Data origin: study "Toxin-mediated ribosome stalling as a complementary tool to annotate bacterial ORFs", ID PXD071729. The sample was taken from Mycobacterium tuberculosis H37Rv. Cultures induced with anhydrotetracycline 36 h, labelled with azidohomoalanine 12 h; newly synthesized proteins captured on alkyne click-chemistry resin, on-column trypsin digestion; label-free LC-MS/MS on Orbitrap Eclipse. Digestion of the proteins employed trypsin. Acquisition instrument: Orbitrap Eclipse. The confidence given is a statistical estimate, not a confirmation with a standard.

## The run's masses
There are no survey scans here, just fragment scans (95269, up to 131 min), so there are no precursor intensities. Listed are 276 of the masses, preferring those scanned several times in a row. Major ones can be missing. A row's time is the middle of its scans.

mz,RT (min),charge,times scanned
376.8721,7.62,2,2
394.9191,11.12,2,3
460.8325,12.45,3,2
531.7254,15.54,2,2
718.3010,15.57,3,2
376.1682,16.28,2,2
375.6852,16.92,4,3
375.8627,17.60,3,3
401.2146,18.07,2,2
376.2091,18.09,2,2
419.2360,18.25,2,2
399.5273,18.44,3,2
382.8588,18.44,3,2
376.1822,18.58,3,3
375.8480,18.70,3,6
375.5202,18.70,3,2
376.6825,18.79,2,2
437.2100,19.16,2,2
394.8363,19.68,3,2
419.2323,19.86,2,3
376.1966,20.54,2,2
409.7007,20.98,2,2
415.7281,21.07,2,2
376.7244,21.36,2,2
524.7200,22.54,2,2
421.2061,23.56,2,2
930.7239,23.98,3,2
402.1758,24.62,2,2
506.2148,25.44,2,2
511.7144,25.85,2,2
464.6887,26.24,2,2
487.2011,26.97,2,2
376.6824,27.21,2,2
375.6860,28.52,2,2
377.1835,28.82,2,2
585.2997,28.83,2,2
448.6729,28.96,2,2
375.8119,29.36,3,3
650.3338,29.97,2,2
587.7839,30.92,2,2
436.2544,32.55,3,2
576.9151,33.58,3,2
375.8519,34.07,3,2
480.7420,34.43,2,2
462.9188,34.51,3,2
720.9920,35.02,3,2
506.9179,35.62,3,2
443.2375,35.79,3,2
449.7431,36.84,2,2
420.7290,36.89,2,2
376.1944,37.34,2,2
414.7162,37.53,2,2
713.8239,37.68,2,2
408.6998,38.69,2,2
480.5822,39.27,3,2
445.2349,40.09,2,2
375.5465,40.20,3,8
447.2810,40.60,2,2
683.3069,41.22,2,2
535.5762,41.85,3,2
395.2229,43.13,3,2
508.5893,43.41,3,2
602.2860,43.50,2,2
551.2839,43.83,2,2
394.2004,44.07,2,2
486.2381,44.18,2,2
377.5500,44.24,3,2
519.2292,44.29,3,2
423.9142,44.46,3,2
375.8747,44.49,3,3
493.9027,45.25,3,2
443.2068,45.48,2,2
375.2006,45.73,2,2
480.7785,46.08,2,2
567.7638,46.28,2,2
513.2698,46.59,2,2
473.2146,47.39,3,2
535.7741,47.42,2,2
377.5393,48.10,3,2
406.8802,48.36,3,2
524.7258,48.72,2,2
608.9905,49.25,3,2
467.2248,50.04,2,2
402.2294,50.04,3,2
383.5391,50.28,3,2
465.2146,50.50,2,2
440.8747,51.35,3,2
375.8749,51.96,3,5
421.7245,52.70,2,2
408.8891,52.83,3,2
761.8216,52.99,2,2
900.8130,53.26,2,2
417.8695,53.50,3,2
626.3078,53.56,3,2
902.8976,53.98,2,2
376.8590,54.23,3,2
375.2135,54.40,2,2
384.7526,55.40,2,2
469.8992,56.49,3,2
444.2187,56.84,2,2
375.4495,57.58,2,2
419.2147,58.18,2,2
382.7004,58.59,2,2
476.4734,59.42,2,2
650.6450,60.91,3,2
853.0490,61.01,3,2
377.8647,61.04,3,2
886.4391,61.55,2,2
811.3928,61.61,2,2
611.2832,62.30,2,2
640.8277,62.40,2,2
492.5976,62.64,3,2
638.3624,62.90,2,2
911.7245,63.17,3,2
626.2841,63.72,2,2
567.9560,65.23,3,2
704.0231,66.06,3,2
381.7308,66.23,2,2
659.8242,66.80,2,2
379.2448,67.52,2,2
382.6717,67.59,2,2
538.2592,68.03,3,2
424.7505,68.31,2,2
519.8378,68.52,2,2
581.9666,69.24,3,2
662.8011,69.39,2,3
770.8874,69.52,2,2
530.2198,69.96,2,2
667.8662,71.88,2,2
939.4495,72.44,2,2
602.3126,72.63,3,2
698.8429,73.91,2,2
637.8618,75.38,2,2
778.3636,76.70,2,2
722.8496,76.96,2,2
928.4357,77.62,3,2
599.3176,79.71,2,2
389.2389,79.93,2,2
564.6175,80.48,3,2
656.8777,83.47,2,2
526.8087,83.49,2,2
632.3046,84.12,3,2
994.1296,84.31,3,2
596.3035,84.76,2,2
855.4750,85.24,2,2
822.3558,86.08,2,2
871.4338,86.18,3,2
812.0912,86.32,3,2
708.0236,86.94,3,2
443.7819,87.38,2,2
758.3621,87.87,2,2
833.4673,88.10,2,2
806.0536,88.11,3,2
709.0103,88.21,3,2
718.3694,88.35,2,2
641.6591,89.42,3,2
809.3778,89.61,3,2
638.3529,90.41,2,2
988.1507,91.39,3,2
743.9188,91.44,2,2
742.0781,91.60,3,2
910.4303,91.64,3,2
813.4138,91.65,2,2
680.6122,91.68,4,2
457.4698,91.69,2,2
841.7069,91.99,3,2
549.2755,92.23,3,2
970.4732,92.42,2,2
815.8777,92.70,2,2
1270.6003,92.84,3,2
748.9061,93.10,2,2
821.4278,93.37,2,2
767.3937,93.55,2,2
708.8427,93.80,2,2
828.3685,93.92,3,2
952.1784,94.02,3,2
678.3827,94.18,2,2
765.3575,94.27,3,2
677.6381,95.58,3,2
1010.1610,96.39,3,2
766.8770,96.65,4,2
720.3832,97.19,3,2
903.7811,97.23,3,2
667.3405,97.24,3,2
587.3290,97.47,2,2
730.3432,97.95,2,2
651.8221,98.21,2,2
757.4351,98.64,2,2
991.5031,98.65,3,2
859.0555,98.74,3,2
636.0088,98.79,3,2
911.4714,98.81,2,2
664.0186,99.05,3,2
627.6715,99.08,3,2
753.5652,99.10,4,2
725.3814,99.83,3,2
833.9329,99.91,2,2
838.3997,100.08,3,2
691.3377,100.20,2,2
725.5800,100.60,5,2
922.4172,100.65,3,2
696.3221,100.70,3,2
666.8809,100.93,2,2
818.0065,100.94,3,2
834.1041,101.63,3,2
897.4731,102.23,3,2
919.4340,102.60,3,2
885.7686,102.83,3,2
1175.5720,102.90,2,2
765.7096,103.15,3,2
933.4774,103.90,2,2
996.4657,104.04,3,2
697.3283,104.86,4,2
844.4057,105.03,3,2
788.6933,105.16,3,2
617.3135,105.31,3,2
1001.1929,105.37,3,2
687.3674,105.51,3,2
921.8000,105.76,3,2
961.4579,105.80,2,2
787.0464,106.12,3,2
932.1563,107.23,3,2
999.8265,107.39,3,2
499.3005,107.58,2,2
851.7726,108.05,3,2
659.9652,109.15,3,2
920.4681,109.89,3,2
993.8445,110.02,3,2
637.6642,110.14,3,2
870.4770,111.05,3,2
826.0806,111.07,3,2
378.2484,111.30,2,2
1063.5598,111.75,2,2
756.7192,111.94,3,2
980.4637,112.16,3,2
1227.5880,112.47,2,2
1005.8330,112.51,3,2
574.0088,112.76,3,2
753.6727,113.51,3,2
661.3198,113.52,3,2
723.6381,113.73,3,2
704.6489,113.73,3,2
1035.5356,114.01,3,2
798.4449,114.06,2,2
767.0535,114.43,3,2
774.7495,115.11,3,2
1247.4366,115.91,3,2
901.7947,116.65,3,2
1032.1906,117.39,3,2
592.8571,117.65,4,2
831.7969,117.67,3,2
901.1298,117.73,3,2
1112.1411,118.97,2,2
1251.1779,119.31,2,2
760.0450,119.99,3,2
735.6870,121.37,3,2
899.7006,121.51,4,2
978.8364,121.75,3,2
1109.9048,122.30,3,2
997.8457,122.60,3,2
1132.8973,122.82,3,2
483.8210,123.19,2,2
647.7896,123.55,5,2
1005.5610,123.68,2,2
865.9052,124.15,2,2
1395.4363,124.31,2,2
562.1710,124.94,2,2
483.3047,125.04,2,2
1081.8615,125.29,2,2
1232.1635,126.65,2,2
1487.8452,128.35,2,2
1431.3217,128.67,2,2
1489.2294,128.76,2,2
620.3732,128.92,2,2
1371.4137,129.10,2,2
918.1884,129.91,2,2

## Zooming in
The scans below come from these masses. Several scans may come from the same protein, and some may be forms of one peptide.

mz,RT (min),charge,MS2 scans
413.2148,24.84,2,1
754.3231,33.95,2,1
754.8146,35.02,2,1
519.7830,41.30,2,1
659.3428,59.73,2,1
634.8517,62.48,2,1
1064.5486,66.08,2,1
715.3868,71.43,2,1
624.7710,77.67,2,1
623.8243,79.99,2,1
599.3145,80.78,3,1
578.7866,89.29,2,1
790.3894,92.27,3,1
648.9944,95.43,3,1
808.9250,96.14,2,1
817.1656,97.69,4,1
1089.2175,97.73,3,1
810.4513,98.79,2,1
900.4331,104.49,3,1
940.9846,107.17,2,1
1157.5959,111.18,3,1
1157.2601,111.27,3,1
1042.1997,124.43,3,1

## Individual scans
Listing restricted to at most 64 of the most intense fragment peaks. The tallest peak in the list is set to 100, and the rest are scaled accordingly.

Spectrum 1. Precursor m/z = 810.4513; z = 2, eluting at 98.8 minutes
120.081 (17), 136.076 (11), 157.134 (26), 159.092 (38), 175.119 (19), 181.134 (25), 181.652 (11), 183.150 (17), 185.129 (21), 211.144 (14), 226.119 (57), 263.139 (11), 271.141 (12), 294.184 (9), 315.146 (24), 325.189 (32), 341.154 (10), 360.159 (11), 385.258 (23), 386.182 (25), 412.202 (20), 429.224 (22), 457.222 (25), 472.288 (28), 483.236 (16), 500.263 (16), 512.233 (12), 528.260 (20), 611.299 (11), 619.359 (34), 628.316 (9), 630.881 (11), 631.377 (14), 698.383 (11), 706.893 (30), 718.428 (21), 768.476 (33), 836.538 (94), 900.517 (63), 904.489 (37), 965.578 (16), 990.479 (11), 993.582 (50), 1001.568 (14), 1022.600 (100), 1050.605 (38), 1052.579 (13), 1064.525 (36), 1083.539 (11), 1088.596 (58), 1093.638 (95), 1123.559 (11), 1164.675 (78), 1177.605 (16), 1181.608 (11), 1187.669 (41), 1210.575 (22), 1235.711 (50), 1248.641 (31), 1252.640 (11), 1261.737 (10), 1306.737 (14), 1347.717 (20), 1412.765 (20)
Peaks accounted for: y1 +R = 175.12; y8 = 768.48; y11 +PGA = 993.58; y12 +G = 1050.61; y14^2 +PL = 630.88; b3 +MLD = 360.16
Proposed peptide: MLDPLGPGAPVLVAGGR
Probability: 0.90
Lower-ranked matches: n/a
Probable second peptide in the scan: IAESAVMGSHVVALC(cam)GEVFPVTR/3 at m/z 810.42, with b2 = 185.13; y4 = 472.29; y5 = 619.36; y6 = 718.43; y8 = 904.49; y9 = 1064.53; y10 = 1177.61; y11 = 1248.64; b13 = 1252.64; y12 = 1347.72

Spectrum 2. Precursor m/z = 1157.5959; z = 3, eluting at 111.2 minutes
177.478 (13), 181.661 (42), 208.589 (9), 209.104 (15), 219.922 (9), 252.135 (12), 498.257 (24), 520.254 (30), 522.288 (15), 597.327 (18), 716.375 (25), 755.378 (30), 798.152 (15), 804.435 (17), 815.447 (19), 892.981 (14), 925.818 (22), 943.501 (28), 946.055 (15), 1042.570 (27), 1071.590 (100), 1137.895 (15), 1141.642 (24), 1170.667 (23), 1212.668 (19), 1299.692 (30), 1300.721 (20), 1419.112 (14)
Peaks accounted for: y7 = 804.44; y10 +PVA = 1071.59; y11 +V = 1170.67; y12 +E = 1299.69; b2 +HA = 209.10; b5 +PDV = 520.25; b7 +PV = 716.38; b8 +V = 815.45; b9 +Q = 943.50; b10 +V = 1042.57; b11 +V = 1141.64; b12 +A = 1212.67; internal PATVE = 498.26; internal PATVEV = 597.33
Proposed peptide: HAPDVPVVQVVAGEDTGMPATVEVPVAC(cam)VLDVAK as its M+1 isotope
Probability: 0.90
Lower-ranked matches: n/a

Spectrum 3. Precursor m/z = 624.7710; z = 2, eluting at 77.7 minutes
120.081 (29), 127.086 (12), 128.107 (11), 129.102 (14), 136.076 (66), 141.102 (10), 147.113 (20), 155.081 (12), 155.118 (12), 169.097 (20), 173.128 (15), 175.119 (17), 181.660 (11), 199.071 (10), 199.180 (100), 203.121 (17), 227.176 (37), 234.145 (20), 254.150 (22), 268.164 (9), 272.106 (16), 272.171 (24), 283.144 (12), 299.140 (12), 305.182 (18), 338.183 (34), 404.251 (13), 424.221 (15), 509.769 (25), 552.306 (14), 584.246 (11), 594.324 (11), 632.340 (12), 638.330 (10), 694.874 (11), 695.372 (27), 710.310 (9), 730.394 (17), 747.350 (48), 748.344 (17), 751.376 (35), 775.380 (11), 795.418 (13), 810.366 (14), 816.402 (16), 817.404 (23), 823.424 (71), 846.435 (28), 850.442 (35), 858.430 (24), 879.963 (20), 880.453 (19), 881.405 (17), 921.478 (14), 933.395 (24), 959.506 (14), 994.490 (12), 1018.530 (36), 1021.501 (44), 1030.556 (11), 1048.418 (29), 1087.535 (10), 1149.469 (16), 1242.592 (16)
Peaks accounted for: y1 +R = 175.12; y2 +Y = 338.18; y4 +MD = 584.25; y6 +WY = 933.40; y7 +D = 1048.42; y8 +T = 1149.47; a2 = 173.13; imm. Y = 136.08
Proposed peptide: VTDWYMDYR
Probability: 0.99
Lower-ranked matches: n/a
Probable second peptide in the scan: ILYYTGINYK/2 at m/z 624.34, with y1 = 147.11; b2 = 227.18; y3 = 424.22; y5 = 594.32; y6 = 695.37; y7 = 858.43; y8 = 1021.50

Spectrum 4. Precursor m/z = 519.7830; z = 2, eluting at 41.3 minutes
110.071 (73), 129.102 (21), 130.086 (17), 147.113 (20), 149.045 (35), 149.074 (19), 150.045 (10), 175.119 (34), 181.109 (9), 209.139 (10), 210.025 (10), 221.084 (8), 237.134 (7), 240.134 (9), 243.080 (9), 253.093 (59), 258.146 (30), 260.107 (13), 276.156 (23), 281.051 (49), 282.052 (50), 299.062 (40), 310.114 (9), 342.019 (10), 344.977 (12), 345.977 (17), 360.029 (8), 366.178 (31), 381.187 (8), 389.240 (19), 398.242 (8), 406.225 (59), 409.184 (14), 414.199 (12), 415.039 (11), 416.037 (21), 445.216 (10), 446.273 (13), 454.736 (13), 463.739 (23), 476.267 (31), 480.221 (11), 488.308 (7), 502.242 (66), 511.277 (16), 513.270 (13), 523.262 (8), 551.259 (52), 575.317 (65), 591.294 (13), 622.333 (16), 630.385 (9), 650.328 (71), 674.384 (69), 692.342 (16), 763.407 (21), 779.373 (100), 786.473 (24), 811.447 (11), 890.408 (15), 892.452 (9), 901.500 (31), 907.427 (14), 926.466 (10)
Peaks accounted for: y1 +K = 147.11; y2 +E = 276.16; y3 +I = 389.24; y4 +V = 488.31; y6 +AA = 630.39; y8 +GV = 786.47; y9 +D = 901.50; b2 +HD = 253.09; b3 +G = 310.11; b4 +V = 409.18; b5 +A = 480.22; b6 +A = 551.26; b7 +V = 650.33; b8 +I = 763.41; b9 +E = 892.45; y1-H2O = 129.10; y1-NH3 = 130.09; y2-H2O = 258.15; a4 = 381.19; a6 = 523.26; a7 = 622.33; imm. H = 110.07
Proposed peptide: HDGVAAVIEK
Probability: 0.99
Lower-ranked matches: n/a
Probable second peptide in the scan: MQSTDGMIR/2 at m/z 519.74, with y1 = 175.12; b2 = 260.11; y4 = 476.27; y5 = 591.29; y6 = 692.34; y7 = 779.37; y8 = 907.43

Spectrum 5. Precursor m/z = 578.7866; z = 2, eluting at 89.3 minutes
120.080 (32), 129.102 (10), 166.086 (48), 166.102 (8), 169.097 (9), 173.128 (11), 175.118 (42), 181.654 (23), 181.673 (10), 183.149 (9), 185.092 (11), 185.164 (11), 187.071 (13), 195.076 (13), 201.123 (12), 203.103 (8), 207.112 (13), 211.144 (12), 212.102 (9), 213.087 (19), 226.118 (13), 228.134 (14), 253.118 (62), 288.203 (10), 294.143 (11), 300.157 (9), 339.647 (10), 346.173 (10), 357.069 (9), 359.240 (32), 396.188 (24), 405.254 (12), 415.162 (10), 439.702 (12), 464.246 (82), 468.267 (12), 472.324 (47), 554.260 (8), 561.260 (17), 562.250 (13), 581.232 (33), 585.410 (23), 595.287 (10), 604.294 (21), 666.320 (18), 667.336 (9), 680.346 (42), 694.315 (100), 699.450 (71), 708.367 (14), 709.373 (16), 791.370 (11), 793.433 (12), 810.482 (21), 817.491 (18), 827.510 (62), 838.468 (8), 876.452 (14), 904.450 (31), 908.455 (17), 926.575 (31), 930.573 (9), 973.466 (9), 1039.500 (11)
Peaks accounted for: y1 +F = 166.09; y2 +S = 253.12; b6 = 581.23; b7 +L = 694.32; b8 +P = 791.37; b8^2 = 396.19; b9 +L = 904.45; b10-H2O = 973.47; a7 = 666.32; a9 = 876.45; imm. F = 120.08
Proposed peptide: AAEHGDLPLSF
Probability: 0.99
Lower-ranked matches: n/a

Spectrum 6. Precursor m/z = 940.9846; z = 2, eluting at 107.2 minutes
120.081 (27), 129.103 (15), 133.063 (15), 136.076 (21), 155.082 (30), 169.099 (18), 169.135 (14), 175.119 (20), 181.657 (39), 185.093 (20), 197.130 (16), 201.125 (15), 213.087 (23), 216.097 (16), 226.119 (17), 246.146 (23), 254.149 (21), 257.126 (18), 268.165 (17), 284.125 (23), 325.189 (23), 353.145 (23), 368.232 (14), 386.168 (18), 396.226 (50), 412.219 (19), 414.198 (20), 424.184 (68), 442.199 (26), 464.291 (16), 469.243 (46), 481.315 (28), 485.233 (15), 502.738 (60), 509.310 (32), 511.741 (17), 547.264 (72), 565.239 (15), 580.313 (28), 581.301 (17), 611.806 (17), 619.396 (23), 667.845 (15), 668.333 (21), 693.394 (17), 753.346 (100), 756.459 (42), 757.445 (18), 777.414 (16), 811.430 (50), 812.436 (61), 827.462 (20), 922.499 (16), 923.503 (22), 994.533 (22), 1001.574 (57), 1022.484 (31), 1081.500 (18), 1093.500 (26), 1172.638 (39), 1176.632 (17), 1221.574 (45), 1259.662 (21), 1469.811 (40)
Peaks accounted for: y1 +N = 133.06; y2 +L = 246.15; b2 +DP = 213.09; b3 +A = 284.13; b5 +SA = 442.20; b8 +PDV = 753.35; b11 +PTA = 1022.48; b12 +A = 1093.50; b13 +Q = 1221.57; b4-H2O = 353.15; b5-H2O = 424.18; a2 = 185.09; a5 = 414.20; internal PTAAQ = 469.24
Proposed peptide: DPASAPDVPTAAQLTSLLN
Probability: 0.98
Lower-ranked matches: n/a

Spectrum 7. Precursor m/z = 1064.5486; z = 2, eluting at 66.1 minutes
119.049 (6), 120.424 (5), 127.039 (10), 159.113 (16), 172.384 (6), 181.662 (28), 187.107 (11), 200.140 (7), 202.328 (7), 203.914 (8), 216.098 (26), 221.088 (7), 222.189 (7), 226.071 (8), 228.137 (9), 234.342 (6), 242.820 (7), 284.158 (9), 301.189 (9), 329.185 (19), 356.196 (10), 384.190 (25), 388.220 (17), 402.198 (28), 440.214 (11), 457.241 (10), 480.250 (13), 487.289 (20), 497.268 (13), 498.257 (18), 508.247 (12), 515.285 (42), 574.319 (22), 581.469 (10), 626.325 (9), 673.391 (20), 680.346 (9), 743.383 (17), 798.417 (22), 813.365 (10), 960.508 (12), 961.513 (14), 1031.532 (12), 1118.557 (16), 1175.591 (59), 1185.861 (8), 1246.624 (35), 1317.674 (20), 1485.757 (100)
Peaks accounted for: y3 +GPK = 301.19; y4 +S = 388.22; y5 +V = 487.29; y6 +S = 574.32; y7 +V = 673.39; y10 +TAD = 960.51; y11 +A = 1031.53; y12 +S = 1118.56; y13 +G = 1175.59; y14 +A = 1246.62; y15 +A = 1317.67; y17 +PA = 1485.76; y17^2 = 743.38; b2 +SV = 187.11; b4 +TN = 402.20; b5 +I = 515.29; y3-NH3 = 284.16; y18-H2O^2 = 798.42; b4-H2O = 384.19; b5-H2O = 497.27; b5-NH3 = 498.26; b6-NH3 = 626.33; a2 = 159.11; internal NI-CO = 200.14; internal TN = 216.10; internal NI = 228.14; internal TNI = 329.19; internal NIQ = 356.20; internal TNIQ = 457.24; y10 iso1 = 961.51
Proposed peptide: SVTNIQPAAAGSATADVSVSGPK
Probability: 0.99
Lower-ranked matches: n/a

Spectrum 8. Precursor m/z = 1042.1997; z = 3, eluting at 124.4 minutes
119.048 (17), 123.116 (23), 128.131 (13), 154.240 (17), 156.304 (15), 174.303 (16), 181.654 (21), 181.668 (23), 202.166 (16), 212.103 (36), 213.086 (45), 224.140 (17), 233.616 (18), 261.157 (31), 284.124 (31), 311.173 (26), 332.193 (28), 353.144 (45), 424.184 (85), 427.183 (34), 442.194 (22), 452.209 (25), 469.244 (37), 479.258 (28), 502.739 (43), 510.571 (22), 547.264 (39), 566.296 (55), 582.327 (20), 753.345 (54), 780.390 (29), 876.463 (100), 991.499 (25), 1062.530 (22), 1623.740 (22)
Relative to scan 6, the neutral mass is about 1243.62 Da heavier. Recurring here: scan 6's b2, b3, b5 and b8.
Peaks accounted for: y2 +NK = 261.16; y3 +A = 332.19; y4 +F = 479.26; y5 +S = 566.30; y8 +PNV = 876.46; y9 +D = 991.50; y10 +A = 1062.53; b2 +DP = 213.09; b3 +A = 284.12; b5 +SA = 442.19; b8 +PDV = 753.35; b4-H2O = 353.14; b5-H2O = 424.18; internal PN = 212.10; internal PNV = 311.17; internal PTAAQ = 469.24; internal PTAAQL = 582.33
Proposed peptide: DPASAPDVPTAAQLTSLLNSLADPNVSFANK
Probability: 0.90
Lower-ranked matches: n/a

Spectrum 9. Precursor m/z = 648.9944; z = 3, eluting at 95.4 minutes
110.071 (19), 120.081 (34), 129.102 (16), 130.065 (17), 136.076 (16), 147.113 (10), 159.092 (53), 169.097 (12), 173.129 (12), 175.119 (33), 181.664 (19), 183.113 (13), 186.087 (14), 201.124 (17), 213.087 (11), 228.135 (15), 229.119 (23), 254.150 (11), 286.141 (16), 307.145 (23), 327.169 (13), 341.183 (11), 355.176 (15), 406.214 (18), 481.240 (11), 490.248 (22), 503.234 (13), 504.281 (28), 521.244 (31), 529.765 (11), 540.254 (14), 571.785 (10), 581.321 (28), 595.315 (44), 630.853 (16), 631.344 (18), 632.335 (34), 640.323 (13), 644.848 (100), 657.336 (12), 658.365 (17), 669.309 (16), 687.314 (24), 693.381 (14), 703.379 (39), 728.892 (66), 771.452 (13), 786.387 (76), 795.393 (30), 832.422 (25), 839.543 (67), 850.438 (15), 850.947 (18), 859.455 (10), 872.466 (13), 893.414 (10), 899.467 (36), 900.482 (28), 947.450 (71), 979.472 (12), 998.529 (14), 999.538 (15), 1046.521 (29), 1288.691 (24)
Peaks accounted for: y1 +R = 175.12; y4 +SLE = 504.28; y5 +Q = 632.34; y6 +A = 703.38; y7 +E = 832.42; y8 +D = 947.45; y9 +V = 1046.52; b2 +SL = 201.12; b5 +HDS = 540.25; b6 +F = 687.31; b7 +V = 786.39; b8 +I = 899.47; b9 +V = 998.53; b12^2 +DEA = 657.34; y10-NH3^2 = 571.79; y14-H2O^2 = 795.39; b2-H2O = 183.11; b6-H2O = 669.31; a2 = 173.13; imm. H = 110.07; imm. F = 120.08; b9 iso1 = 999.54
Proposed peptide: SLHDSFVIVDEAQSLER
Probability: 0.99
Lower-ranked matches: n/a

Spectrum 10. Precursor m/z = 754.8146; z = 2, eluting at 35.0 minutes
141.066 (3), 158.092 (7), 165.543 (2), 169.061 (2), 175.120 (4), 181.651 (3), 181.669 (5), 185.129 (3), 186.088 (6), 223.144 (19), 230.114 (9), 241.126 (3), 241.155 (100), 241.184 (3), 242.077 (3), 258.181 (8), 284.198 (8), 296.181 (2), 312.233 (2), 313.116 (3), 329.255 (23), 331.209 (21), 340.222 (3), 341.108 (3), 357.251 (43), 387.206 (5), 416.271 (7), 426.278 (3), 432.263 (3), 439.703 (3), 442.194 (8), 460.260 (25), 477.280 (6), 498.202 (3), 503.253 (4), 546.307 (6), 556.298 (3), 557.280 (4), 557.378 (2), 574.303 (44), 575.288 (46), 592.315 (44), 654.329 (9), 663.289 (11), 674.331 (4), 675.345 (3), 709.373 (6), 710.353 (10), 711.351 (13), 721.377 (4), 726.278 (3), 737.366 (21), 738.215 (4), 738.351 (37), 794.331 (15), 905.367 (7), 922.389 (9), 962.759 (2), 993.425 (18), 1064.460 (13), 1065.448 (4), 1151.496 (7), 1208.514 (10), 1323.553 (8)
Peaks accounted for: y1 +R = 175.12; y3 +GV = 331.21; y6 +C(cam)GN(deam) = 663.29; y7 +M = 794.33; y8 +Q = 922.39; y9 +A = 993.43; y10 +A = 1064.46; y11 +S = 1151.50; y12 +G = 1208.51; y13 +D = 1323.55; b2 +NA = 186.09; y8-NH3 = 905.37; b2-NH3 = 169.06; b4-NH3 = 341.11; a2 = 158.09; internal SAA = 230.11
Proposed peptide: NADGSAAQMC(cam)GN(deam)GVR
Probability: 0.98
Lower-ranked matches: n/a

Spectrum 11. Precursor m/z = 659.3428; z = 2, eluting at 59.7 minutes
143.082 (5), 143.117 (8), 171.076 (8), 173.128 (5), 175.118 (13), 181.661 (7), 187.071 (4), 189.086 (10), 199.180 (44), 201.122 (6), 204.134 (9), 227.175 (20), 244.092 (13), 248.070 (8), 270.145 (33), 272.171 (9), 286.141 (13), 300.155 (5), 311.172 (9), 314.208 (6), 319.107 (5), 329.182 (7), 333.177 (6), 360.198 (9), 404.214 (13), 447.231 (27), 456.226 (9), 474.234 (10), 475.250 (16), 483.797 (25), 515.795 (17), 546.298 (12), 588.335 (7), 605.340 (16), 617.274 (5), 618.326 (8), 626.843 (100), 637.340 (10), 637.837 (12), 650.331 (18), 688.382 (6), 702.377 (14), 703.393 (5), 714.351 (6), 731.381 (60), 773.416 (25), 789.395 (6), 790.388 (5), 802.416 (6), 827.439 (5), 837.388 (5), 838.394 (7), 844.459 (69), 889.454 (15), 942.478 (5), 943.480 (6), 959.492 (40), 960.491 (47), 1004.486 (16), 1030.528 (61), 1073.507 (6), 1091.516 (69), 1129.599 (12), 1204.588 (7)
Peaks accounted for: y2 +GK = 204.13; y3 +E = 333.18; y4 +A = 404.21; y5 +A = 475.25; y6 +L = 588.34; y7 +N = 702.38; y8 +A = 773.42; y9 +A = 844.46; y10 +C(cam) = 1004.49; y11 +S = 1091.52; y12 +L = 1204.59; b2 +IL = 227.18; b3 +S = 314.21; b4 +C(cam) = 474.23; y9-NH3 = 827.44; y11-H2O = 1073.51; b4-H2O = 456.23; a2 = 199.18; parent-H2O^2 = 650.33; internal SC(cam)A = 319.11
Proposed peptide: ILSC(cam)AANLAAEGK
Probability: 0.99
Lower-ranked matches: n/a

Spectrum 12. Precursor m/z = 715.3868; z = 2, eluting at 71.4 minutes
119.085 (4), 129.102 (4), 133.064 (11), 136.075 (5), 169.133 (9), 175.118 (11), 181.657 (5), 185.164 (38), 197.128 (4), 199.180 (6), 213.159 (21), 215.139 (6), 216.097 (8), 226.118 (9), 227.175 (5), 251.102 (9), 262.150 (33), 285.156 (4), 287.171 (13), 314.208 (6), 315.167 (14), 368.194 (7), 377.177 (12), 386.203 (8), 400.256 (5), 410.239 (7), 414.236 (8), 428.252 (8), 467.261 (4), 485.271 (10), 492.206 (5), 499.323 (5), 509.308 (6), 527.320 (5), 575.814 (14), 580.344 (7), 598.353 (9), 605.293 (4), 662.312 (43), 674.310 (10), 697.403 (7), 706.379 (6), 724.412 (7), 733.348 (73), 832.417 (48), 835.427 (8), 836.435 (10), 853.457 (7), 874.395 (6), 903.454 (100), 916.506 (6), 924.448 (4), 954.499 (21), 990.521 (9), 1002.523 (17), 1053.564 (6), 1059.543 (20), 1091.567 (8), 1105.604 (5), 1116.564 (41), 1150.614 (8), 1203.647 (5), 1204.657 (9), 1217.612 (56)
Peaks accounted for: y1 +R = 175.12; y2 +S = 262.15; y3 +D = 377.18; y4 +D = 492.21; y5 +L = 605.29; y6 +G = 662.31; y7 +A = 733.35; y8 +V = 832.42; y9 +A = 903.45; y10 +V = 1002.52; y11 +G = 1059.54; y12 +G = 1116.56; y13 +T = 1217.61; b2 +VL = 213.16; b3 +T = 314.21; b5 +GG = 428.25; b6 +V = 527.32; b7 +A = 598.35; b5-H2O = 410.24; b6-H2O = 509.31; b7-H2O = 580.34; b13-H2O = 1150.61; a2 = 185.16; a5 = 400.26; a6 = 499.32; parent-H2O^2 = 706.38; internal LT-H2O = 197.13; internal LT = 215.14; internal TGG = 216.10; internal GGVA = 285.16; internal TGGV = 315.17
Proposed peptide: VLTGGVAVAGLDDSR
Probability: 0.99
Lower-ranked matches: n/a

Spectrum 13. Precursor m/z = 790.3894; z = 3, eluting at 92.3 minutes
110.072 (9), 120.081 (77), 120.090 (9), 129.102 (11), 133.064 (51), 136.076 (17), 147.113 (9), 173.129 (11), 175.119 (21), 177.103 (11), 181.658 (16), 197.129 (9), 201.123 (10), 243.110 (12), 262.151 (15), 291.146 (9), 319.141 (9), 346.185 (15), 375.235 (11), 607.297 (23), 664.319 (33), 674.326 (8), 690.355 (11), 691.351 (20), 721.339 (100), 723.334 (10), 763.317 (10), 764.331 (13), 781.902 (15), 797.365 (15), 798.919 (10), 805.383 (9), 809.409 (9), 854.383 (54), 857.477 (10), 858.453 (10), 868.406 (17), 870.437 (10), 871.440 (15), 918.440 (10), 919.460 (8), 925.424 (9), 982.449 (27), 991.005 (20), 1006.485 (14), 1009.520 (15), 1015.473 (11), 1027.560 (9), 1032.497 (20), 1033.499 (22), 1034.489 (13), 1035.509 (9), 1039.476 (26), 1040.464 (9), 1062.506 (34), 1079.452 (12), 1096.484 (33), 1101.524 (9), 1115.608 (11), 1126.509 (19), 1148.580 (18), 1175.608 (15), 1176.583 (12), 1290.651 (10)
Peaks accounted for: y1 +R = 175.12; y2 +S = 262.15; y3 +L = 375.24; y6 +GW(diox)M(ox) = 797.37; y7 +G = 854.38; y8 +Q = 982.45; y9 +N = 1096.48; b2 +LS = 201.12; y8-CH4SO = 918.44; y9-NH3 = 1079.45; y18-H2O^2 = 1032.50; b8-H2O = 809.41; a2 = 173.13; internal QGG = 243.11; imm. F = 120.08
Proposed peptide: LSSPVTQNVTFVNQGGW(diox)M(ox)LSR
Probability: 0.40
Lower-ranked matches: something else - 0.60

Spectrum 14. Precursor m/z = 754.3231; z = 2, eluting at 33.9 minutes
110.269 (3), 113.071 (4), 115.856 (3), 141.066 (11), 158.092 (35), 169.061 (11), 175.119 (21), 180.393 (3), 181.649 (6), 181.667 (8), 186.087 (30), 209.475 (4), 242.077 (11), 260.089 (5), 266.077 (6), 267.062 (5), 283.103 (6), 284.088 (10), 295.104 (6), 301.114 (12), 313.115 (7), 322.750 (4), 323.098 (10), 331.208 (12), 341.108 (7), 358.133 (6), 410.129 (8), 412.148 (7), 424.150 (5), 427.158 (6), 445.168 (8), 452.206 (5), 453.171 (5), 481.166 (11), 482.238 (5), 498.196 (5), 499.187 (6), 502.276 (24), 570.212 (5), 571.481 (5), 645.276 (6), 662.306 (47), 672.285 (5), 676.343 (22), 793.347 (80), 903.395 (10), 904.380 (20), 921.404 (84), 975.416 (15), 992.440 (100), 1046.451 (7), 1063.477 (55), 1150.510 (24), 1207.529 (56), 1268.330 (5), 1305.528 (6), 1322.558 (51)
Against scan 10, the neutral mass is about 0.98 Da lighter. Shared peaks include scan 10's b2, y1 and y3. Moved by the same mass: that scan's y6 to 662.31, y7 to 793.35, y8 to 921.40, y9 to 992.44, y10 to 1063.48.
Peaks accounted for: y1 +R = 175.12; y3 +GV = 331.21; y5 +GN = 502.28; y6 +C(cam) = 662.31; y7 +M = 793.35; y8 +Q = 921.40; y9 +A = 992.44; y10 +A = 1063.48; y11 +S = 1150.51; y12 +G = 1207.53; y13 +D = 1322.56; b2 +NA = 186.09; b3 +D = 301.11; b4 +G = 358.13; b5 +S = 445.17; y6-NH3 = 645.28; y8-NH3 = 904.38; y9-NH3 = 975.42; y10-NH3 = 1046.45; y13-NH3 = 1305.53; b2-NH3 = 169.06; b3-H2O = 283.10; b3-NH3 = 284.09; b4-NH3 = 341.11; b5-H2O = 427.16; b6-H2O = 498.20; b7-NH3 = 570.21; a2 = 158.09; internal DGS-H2O = 242.08; internal DGS = 260.09
Proposed peptide: NADGSAAQMC(cam)GNGVR
Probability: 0.99
Lower-ranked matches: n/a

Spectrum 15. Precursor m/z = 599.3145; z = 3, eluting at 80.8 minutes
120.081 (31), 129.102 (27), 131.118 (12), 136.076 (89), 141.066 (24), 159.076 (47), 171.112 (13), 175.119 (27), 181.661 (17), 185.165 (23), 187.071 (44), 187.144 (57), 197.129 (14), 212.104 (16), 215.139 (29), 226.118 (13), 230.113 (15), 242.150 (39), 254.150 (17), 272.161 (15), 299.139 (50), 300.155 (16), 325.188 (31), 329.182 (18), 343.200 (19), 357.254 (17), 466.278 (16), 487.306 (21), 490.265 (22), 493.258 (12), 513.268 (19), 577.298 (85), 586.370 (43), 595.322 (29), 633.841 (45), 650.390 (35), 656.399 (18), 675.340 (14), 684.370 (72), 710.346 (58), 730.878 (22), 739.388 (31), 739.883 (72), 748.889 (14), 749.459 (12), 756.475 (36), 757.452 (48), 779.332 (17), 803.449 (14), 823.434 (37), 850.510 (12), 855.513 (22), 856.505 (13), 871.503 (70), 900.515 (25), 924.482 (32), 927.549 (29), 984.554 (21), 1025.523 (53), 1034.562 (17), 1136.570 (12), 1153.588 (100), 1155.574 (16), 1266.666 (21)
Peaks accounted for: none made
Proposed peptide: unidentified
Seems to contain ions of: GELQTIGATTLDEYRK/3 at m/z 598.98, with b2 = 187.07; b3 = 300.16; y3 = 466.28; y4 = 595.32; y5 = 710.35; y6 = 823.43; y7 = 924.48; y8 = 1025.52; y10 = 1153.59; y11 = 1266.67

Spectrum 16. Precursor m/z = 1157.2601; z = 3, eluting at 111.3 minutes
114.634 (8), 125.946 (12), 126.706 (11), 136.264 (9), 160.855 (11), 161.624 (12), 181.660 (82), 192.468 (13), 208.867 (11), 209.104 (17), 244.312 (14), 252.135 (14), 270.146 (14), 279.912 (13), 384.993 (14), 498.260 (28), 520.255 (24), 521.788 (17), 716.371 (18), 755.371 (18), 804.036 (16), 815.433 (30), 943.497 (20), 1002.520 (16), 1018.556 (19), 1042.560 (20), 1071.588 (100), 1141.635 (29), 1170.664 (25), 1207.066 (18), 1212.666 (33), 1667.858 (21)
Peaks accounted for: y10 = 1071.59; y11 +V = 1170.66; b2 +HA = 209.10; b5 +PDV = 520.26; b7 +PV = 716.37; b8 +V = 815.43; b9 +Q = 943.50; b10 +V = 1042.56; b10^2 = 521.79; b11 +V = 1141.64; b12 +A = 1212.67; internal PAT-H2O = 252.14; internal PAT = 270.15
Proposed peptide: HAPDVPVVQVVAGEDTGMPATVEVPVAC(cam)VLDVAK
Probability: 0.90
Lower-ranked matches: n/a

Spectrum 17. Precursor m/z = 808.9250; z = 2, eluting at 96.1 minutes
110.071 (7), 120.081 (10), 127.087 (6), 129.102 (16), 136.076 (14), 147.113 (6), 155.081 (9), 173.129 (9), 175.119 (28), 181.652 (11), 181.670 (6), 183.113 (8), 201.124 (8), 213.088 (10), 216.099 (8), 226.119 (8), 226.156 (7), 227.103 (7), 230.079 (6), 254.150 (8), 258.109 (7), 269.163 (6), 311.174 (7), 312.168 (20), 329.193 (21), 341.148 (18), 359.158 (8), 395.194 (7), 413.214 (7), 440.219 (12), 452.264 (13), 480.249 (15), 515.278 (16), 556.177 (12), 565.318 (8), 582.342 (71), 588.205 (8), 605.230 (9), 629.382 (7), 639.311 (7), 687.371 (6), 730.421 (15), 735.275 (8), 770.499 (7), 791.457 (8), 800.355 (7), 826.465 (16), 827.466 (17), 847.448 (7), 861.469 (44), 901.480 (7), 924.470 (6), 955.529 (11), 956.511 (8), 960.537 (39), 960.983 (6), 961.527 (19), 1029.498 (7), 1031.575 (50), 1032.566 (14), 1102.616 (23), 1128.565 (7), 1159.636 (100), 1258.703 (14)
Peaks accounted for: y1 +R = 175.12; y7 = 629.38; y8 +T = 730.42; y9 +M = 861.47; y10 +V = 960.54; y11 +A = 1031.58; y12 +A = 1102.62; y13 +G = 1159.64; y14 +V = 1258.70; b3 +AGE = 258.11; b4 +T = 359.16; b4-H2O = 341.15; b5-H2O = 440.22; b8-H2O = 639.31; internal TV-CO = 173.13; internal TV-H2O = 183.11; internal TV = 201.12
Proposed peptide: AGETVGAAVMTAAVAAAR
Probability: 0.99
Lower-ranked matches: n/a

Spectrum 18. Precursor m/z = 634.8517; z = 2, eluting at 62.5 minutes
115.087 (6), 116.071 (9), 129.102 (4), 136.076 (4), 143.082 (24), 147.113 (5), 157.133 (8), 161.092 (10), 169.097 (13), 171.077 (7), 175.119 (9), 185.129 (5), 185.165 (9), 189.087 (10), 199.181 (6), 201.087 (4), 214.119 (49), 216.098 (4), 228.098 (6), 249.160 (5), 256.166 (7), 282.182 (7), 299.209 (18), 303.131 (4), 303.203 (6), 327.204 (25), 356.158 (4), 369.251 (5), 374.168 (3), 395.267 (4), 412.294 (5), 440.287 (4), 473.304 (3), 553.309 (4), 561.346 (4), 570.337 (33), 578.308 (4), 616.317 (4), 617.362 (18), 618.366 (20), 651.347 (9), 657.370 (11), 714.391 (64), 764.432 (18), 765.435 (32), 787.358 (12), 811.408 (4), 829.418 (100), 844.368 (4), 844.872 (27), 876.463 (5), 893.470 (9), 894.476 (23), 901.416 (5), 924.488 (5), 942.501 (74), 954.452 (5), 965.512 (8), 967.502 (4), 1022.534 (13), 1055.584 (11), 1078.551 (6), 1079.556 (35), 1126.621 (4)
Peaks accounted for: y1 +R = 175.12; y5 = 570.34; y6 +S = 657.37; y7 +G = 714.39; y8 +D = 829.42; y9 +L = 942.50; y10 +L = 1055.58; y11 +A = 1126.62; b2 +AA = 143.08; b3 +A = 214.12; b4 +L = 327.20; b5 +L = 440.29; y5-NH3 = 553.31; y8-H2O = 811.41; y9-H2O = 924.49; a2 = 115.09; a4 = 299.21; a5 = 412.29; internal AL-CO = 157.13; internal PA = 169.10; internal AL = 185.13; internal AAL = 256.17; internal AALL = 369.25
Proposed peptide: AAALLDGSPAQVR
Probability: 0.99
Lower-ranked matches: n/a

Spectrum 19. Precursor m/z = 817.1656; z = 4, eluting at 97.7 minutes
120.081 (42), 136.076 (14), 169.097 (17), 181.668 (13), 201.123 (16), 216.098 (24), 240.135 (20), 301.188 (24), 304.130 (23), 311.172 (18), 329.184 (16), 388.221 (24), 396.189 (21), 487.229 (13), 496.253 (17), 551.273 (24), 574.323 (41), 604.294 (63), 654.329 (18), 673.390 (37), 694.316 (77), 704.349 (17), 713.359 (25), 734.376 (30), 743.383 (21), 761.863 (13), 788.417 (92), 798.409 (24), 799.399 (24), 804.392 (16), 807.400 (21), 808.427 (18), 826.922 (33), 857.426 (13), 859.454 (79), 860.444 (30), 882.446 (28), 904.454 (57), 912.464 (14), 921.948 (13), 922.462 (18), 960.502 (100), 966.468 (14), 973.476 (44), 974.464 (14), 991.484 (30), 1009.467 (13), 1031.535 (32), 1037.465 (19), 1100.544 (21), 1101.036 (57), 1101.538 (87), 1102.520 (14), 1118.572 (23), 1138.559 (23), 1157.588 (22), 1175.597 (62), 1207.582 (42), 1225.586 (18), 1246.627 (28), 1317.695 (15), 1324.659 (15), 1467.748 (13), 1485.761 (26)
Against scan 7, this peptide measures about 1137.55 Da heavier. Shared peaks include that scan's y7, y10, y11, y12, y13, y14, y17 and y17^2. Moved by the same mass: that scan's b2 to 1324.66 (b13 here).
Peaks accounted for: y3 +GPK = 301.19; y4 +S = 388.22; y6 +SV = 574.32; y7 +V = 673.39; y8 +D = 788.42; y9 +A = 859.45; y10 +T = 960.50; y11 +A = 1031.54; y12 +S = 1118.57; y13 +G = 1175.60; y14 +A = 1246.63; y17 +PAA = 1485.76; y17^2 = 743.38; b7 = 694.32; b8^2 +P = 396.19; b9 +L = 904.45; b10 +S = 991.48; b10^2 = 496.25; b11 +F = 1138.56; b12 +S = 1225.59; b13 +V = 1324.66; b14^2 +T = 713.36; b16^2 +NI = 826.92; y12-NH3 = 1101.54; y12-NH3^2 = 551.27; y13-H2O = 1157.59; y17-H2O = 1467.75; y17-H2O^2 = 734.38; y18-H2O^2 = 798.41; y20-NH3^2 = 912.46; b10-H2O = 973.48; b12-H2O = 1207.58; b12-H2O^2 = 604.29; b14-H2O^2 = 704.35; b15-NH3^2 = 761.86; b17-NH3^2 = 882.45; internal PA = 169.10; internal LS = 201.12; internal TN = 216.10; internal PAA = 240.14; internal PAAA = 311.17; internal TNI = 329.18; imm. F = 120.08
Proposed peptide: AAEHGDLPLSFSVTNIQPAAAGSATADVSVSGPK
Probability: 0.99
Lower-ranked matches: n/a

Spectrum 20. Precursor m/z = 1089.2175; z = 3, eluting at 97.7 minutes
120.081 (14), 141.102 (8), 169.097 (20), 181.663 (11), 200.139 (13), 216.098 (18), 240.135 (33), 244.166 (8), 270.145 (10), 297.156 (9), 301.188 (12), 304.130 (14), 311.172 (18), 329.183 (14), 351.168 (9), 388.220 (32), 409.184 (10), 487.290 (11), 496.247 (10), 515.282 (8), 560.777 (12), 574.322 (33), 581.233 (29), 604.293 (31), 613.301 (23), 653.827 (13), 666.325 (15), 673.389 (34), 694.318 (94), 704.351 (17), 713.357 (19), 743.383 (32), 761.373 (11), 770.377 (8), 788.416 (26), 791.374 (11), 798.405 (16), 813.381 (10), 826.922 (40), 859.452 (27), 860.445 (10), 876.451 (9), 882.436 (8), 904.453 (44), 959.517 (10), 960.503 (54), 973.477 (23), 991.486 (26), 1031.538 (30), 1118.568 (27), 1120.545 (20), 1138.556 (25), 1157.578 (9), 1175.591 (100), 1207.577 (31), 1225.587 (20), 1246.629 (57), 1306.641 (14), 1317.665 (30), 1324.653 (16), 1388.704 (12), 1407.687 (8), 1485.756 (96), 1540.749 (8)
The same neutral mass as scan 19, at another charge and at about the same time. Recurring here: that scan's y9, y10, y11, y12, y13, y14, y17 and y17^2.
Peaks accounted for: y2 +PK = 244.17; y3 +G = 301.19; y4 +S = 388.22; y5 +V = 487.29; y6 +S = 574.32; y7 +V = 673.39; y8 +D = 788.42; y9 +A = 859.45; y10 +T = 960.50; y11 +A = 1031.54; y12 +S = 1118.57; y13 +G = 1175.59; y14 +A = 1246.63; y15 +A = 1317.67; y16 +A = 1388.70; y17 +P = 1485.76; y17^2 = 743.38; b4 = 409.18; b6 +GD = 581.23; b7 +L = 694.32; b8 +P = 791.37; b9 +L = 904.45; b10 +S = 991.49; b10^2 = 496.25; b11 +F = 1138.56; b12 +S = 1225.59; b12^2 = 613.30; b13 +V = 1324.65; b14^2 +T = 713.36; b15^2 +N = 770.38; b16^2 +I = 826.92; y13-H2O = 1157.58; y18-H2O^2 = 798.41; b10-H2O = 973.48; b11-H2O = 1120.55; b11-H2O^2 = 560.78; b12-H2O = 1207.58; b12-H2O^2 = 604.29; b13-H2O = 1306.64; b13-H2O^2 = 653.83; b14-H2O = 1407.69; b14-H2O^2 = 704.35; b15-H2O^2 = 761.37; b17-NH3^2 = 882.44; a7 = 666.33; internal PA-CO = 141.10; internal PA = 169.10; internal TN = 216.10; internal PAA = 240.14; internal QPA = 297.16; internal PAAA = 311.17; internal TNI = 329.18; imm. F = 120.08
Proposed peptide: AAEHGDLPLSFSVTNIQPAAAGSATADVSVSGPK
Probability: 0.99
Lower-ranked matches: n/a

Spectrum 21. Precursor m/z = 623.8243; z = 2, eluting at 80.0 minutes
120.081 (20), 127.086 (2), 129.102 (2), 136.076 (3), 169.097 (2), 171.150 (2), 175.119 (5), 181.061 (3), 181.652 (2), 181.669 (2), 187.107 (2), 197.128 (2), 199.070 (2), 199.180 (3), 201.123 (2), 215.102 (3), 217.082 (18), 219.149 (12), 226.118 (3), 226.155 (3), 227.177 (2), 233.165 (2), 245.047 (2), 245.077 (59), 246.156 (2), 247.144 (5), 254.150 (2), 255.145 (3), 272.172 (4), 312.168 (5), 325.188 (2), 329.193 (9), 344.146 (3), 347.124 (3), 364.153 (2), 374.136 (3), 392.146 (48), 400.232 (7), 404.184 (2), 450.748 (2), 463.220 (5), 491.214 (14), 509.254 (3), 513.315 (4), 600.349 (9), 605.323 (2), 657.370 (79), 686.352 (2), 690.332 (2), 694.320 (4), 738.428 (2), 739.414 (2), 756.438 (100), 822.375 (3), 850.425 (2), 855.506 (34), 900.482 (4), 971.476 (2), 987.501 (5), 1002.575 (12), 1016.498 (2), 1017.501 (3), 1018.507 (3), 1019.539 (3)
Peaks accounted for: y1 +R = 175.12; y2 +P = 272.17; y3 +G = 329.19; y4 +A = 400.23; y5 +L = 513.32; y6 +S = 600.35; y7 +G = 657.37; y8 +V = 756.44; y9 +V = 855.51; y10 +F = 1002.58; b2 +DE = 245.08; b3 +F = 392.15; b4 +V = 491.21; y2-NH3 = 255.15; y3-NH3 = 312.17; y8-H2O = 738.43; y8-NH3 = 739.41; b3-H2O = 374.14; a2 = 217.08; a3 = 364.15; a4 = 463.22; internal SL = 201.12; internal FV-CO = 219.15; internal AGP = 226.12; internal FV = 247.14; imm. F = 120.08
Proposed peptide: DEFVVGSLAGPR
Probability: 0.99
Lower-ranked matches: n/a

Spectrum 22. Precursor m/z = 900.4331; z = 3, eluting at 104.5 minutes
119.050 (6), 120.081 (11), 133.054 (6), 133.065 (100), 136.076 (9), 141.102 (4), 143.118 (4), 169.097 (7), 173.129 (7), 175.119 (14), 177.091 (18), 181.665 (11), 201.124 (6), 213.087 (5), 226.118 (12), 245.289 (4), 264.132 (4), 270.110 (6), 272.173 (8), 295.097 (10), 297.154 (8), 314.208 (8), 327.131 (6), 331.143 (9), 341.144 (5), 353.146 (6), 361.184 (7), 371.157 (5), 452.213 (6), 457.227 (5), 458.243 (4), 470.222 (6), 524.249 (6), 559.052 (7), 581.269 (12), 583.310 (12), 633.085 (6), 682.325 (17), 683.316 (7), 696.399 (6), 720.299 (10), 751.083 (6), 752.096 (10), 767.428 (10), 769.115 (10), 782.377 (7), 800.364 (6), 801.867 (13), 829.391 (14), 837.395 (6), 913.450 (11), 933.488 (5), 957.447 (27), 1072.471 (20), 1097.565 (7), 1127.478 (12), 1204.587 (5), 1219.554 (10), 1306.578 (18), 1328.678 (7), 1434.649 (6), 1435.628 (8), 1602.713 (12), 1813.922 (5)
Peaks accounted for: y1 +R = 175.12; y3 +AD = 361.18; y4 +Y = 524.25; y5 +G = 581.27; y6 +T = 682.33; y7 +F = 829.39; y8 +Q = 957.45; y9 +D = 1072.47; y10 +F = 1219.55; y11 +S = 1306.58; y13 +GA = 1434.65; y15 +PA = 1602.71; y15^2 = 801.87; y16^2 +A = 837.40; b3 +MAQ = 331.14; b8 = 800.36; b9 +L = 913.45; b11 +LA = 1097.57; y8-H2O^2 = 470.22; internal PAG = 226.12; internal PGD = 270.11; internal AQP = 297.15; internal TVL = 314.21; internal PGDT = 371.16; internal PGDTVL = 583.31; imm. F = 120.08; imm. Y = 136.08
Proposed peptide: MAQPGDTVLLAPAGASFDQFTGYADR
Probability: 0.99
Lower-ranked matches: n/a

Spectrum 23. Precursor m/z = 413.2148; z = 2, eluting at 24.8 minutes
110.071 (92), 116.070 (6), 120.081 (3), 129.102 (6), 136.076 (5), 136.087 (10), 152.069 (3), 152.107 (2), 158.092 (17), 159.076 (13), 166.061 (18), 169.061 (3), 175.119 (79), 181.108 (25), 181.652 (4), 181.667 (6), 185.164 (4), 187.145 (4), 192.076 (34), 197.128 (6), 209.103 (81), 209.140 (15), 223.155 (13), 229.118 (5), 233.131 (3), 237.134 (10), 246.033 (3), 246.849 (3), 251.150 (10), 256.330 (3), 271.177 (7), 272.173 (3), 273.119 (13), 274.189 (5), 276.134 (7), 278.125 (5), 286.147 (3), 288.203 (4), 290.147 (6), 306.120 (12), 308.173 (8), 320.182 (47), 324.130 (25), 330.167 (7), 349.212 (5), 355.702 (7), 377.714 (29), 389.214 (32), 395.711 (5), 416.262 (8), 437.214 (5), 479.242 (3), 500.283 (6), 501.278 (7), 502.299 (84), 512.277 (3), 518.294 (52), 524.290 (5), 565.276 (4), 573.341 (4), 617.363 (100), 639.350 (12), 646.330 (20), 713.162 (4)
Peaks accounted for: y1 +R = 175.12; y2 +D = 290.15; y3 +V = 389.21; y4 +L = 502.30; y5^2 +H = 320.18; y6^2 +A = 355.70; b3 +DAH = 324.13; b4 +L = 437.21; y1-NH3 = 158.09; y2-NH3 = 273.12; b2-H2O = 169.06; b3-H2O = 306.12; a2 = 159.08; internal AH-CO = 181.11; internal AH = 209.10; internal HL-CO = 223.16; internal HL = 251.15; imm. H = 110.07
Proposed peptide: DAHLVDR
Probability: 0.99
Lower-ranked matches: n/a

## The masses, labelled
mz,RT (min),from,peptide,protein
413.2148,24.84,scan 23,DAHLVDR,murD
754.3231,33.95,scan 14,NADGSAAQMC(cam)GNGVR,dapF
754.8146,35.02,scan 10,NADGSAAQMC(cam)GN(deam)GVR,dapF
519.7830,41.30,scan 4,HDGVAAVIEK,phoH2
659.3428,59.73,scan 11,ILSC(cam)AANLAAEGK,phoH2
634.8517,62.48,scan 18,AAALLDGSPAQVR,murD
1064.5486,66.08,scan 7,SVTNIQPAAAGSATADVSVSGPK,mtb12
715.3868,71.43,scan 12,VLTGGVAVAGLDDSR,murD
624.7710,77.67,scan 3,VTDWYMDYR,dapF
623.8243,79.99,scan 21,DEFVVGSLAGPR,dapF
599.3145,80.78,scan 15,not assigned,-
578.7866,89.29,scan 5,AAEHGDLPLSF,mtb12
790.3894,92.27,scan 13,LSSPVTQNVTFVNQGGW(diox)M(ox)LSR (only a guess),"mtb12, if the peptide is right"
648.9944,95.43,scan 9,SLHDSFVIVDEAQSLER,phoH2
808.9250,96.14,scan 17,AGETVGAAVMTAAVAAAR,murD
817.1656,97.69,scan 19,AAEHGDLPLSFSVTNIQPAAAGSATADVSVSGPK,mtb12
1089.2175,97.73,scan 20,AAEHGDLPLSFSVTNIQPAAAGSATADVSVSGPK,mtb12
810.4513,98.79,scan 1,MLDPLGPGAPVLVAGGR,a variant or close relative of murD
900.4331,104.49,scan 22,MAQPGDTVLLAPAGASFDQFTGYADR,murD
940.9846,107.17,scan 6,DPASAPDVPTAAQLTSLLN,mtb12
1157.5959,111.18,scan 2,HAPDVPVVQVVAGEDTGMPATVEVPVAC(cam)VLDVAK as its M+1 isotope,murD
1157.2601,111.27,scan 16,HAPDVPVVQVVAGEDTGMPATVEVPVAC(cam)VLDVAK,murD
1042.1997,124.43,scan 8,DPASAPDVPTAAQLTSLLNSLADPNVSFANK,mtb12

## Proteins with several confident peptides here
- Scans 1, 2, 12, 16, 17, 18, 22 and 23: 7 peptides of UDP-N-acetylmuramoylalanine--D-glutamate ligase (murD, P9WJL5) or of its close relatives.
- Scans 3, 10, 14 and 21: 3 peptides of Diaminopimelate epimerase (dapF, P9WP19). These scans cover residues 69-92 and 107-118 of its 289 residues.
- Scans 4, 9 and 11: 3 peptides of Protein PhoH2 (phoH2, O53443). These scans cover residues 107-119, 340-356 and 389-398 of its 433 residues.
- Scans 5, 6, 7, 8, 19 and 20: 5 peptides of Low molecular weight antigen MTB12 (mtb12, P9WIN7). These scans cover residues 49-79 and 102-135 of its 168 residues. Scan 13 may belong here too.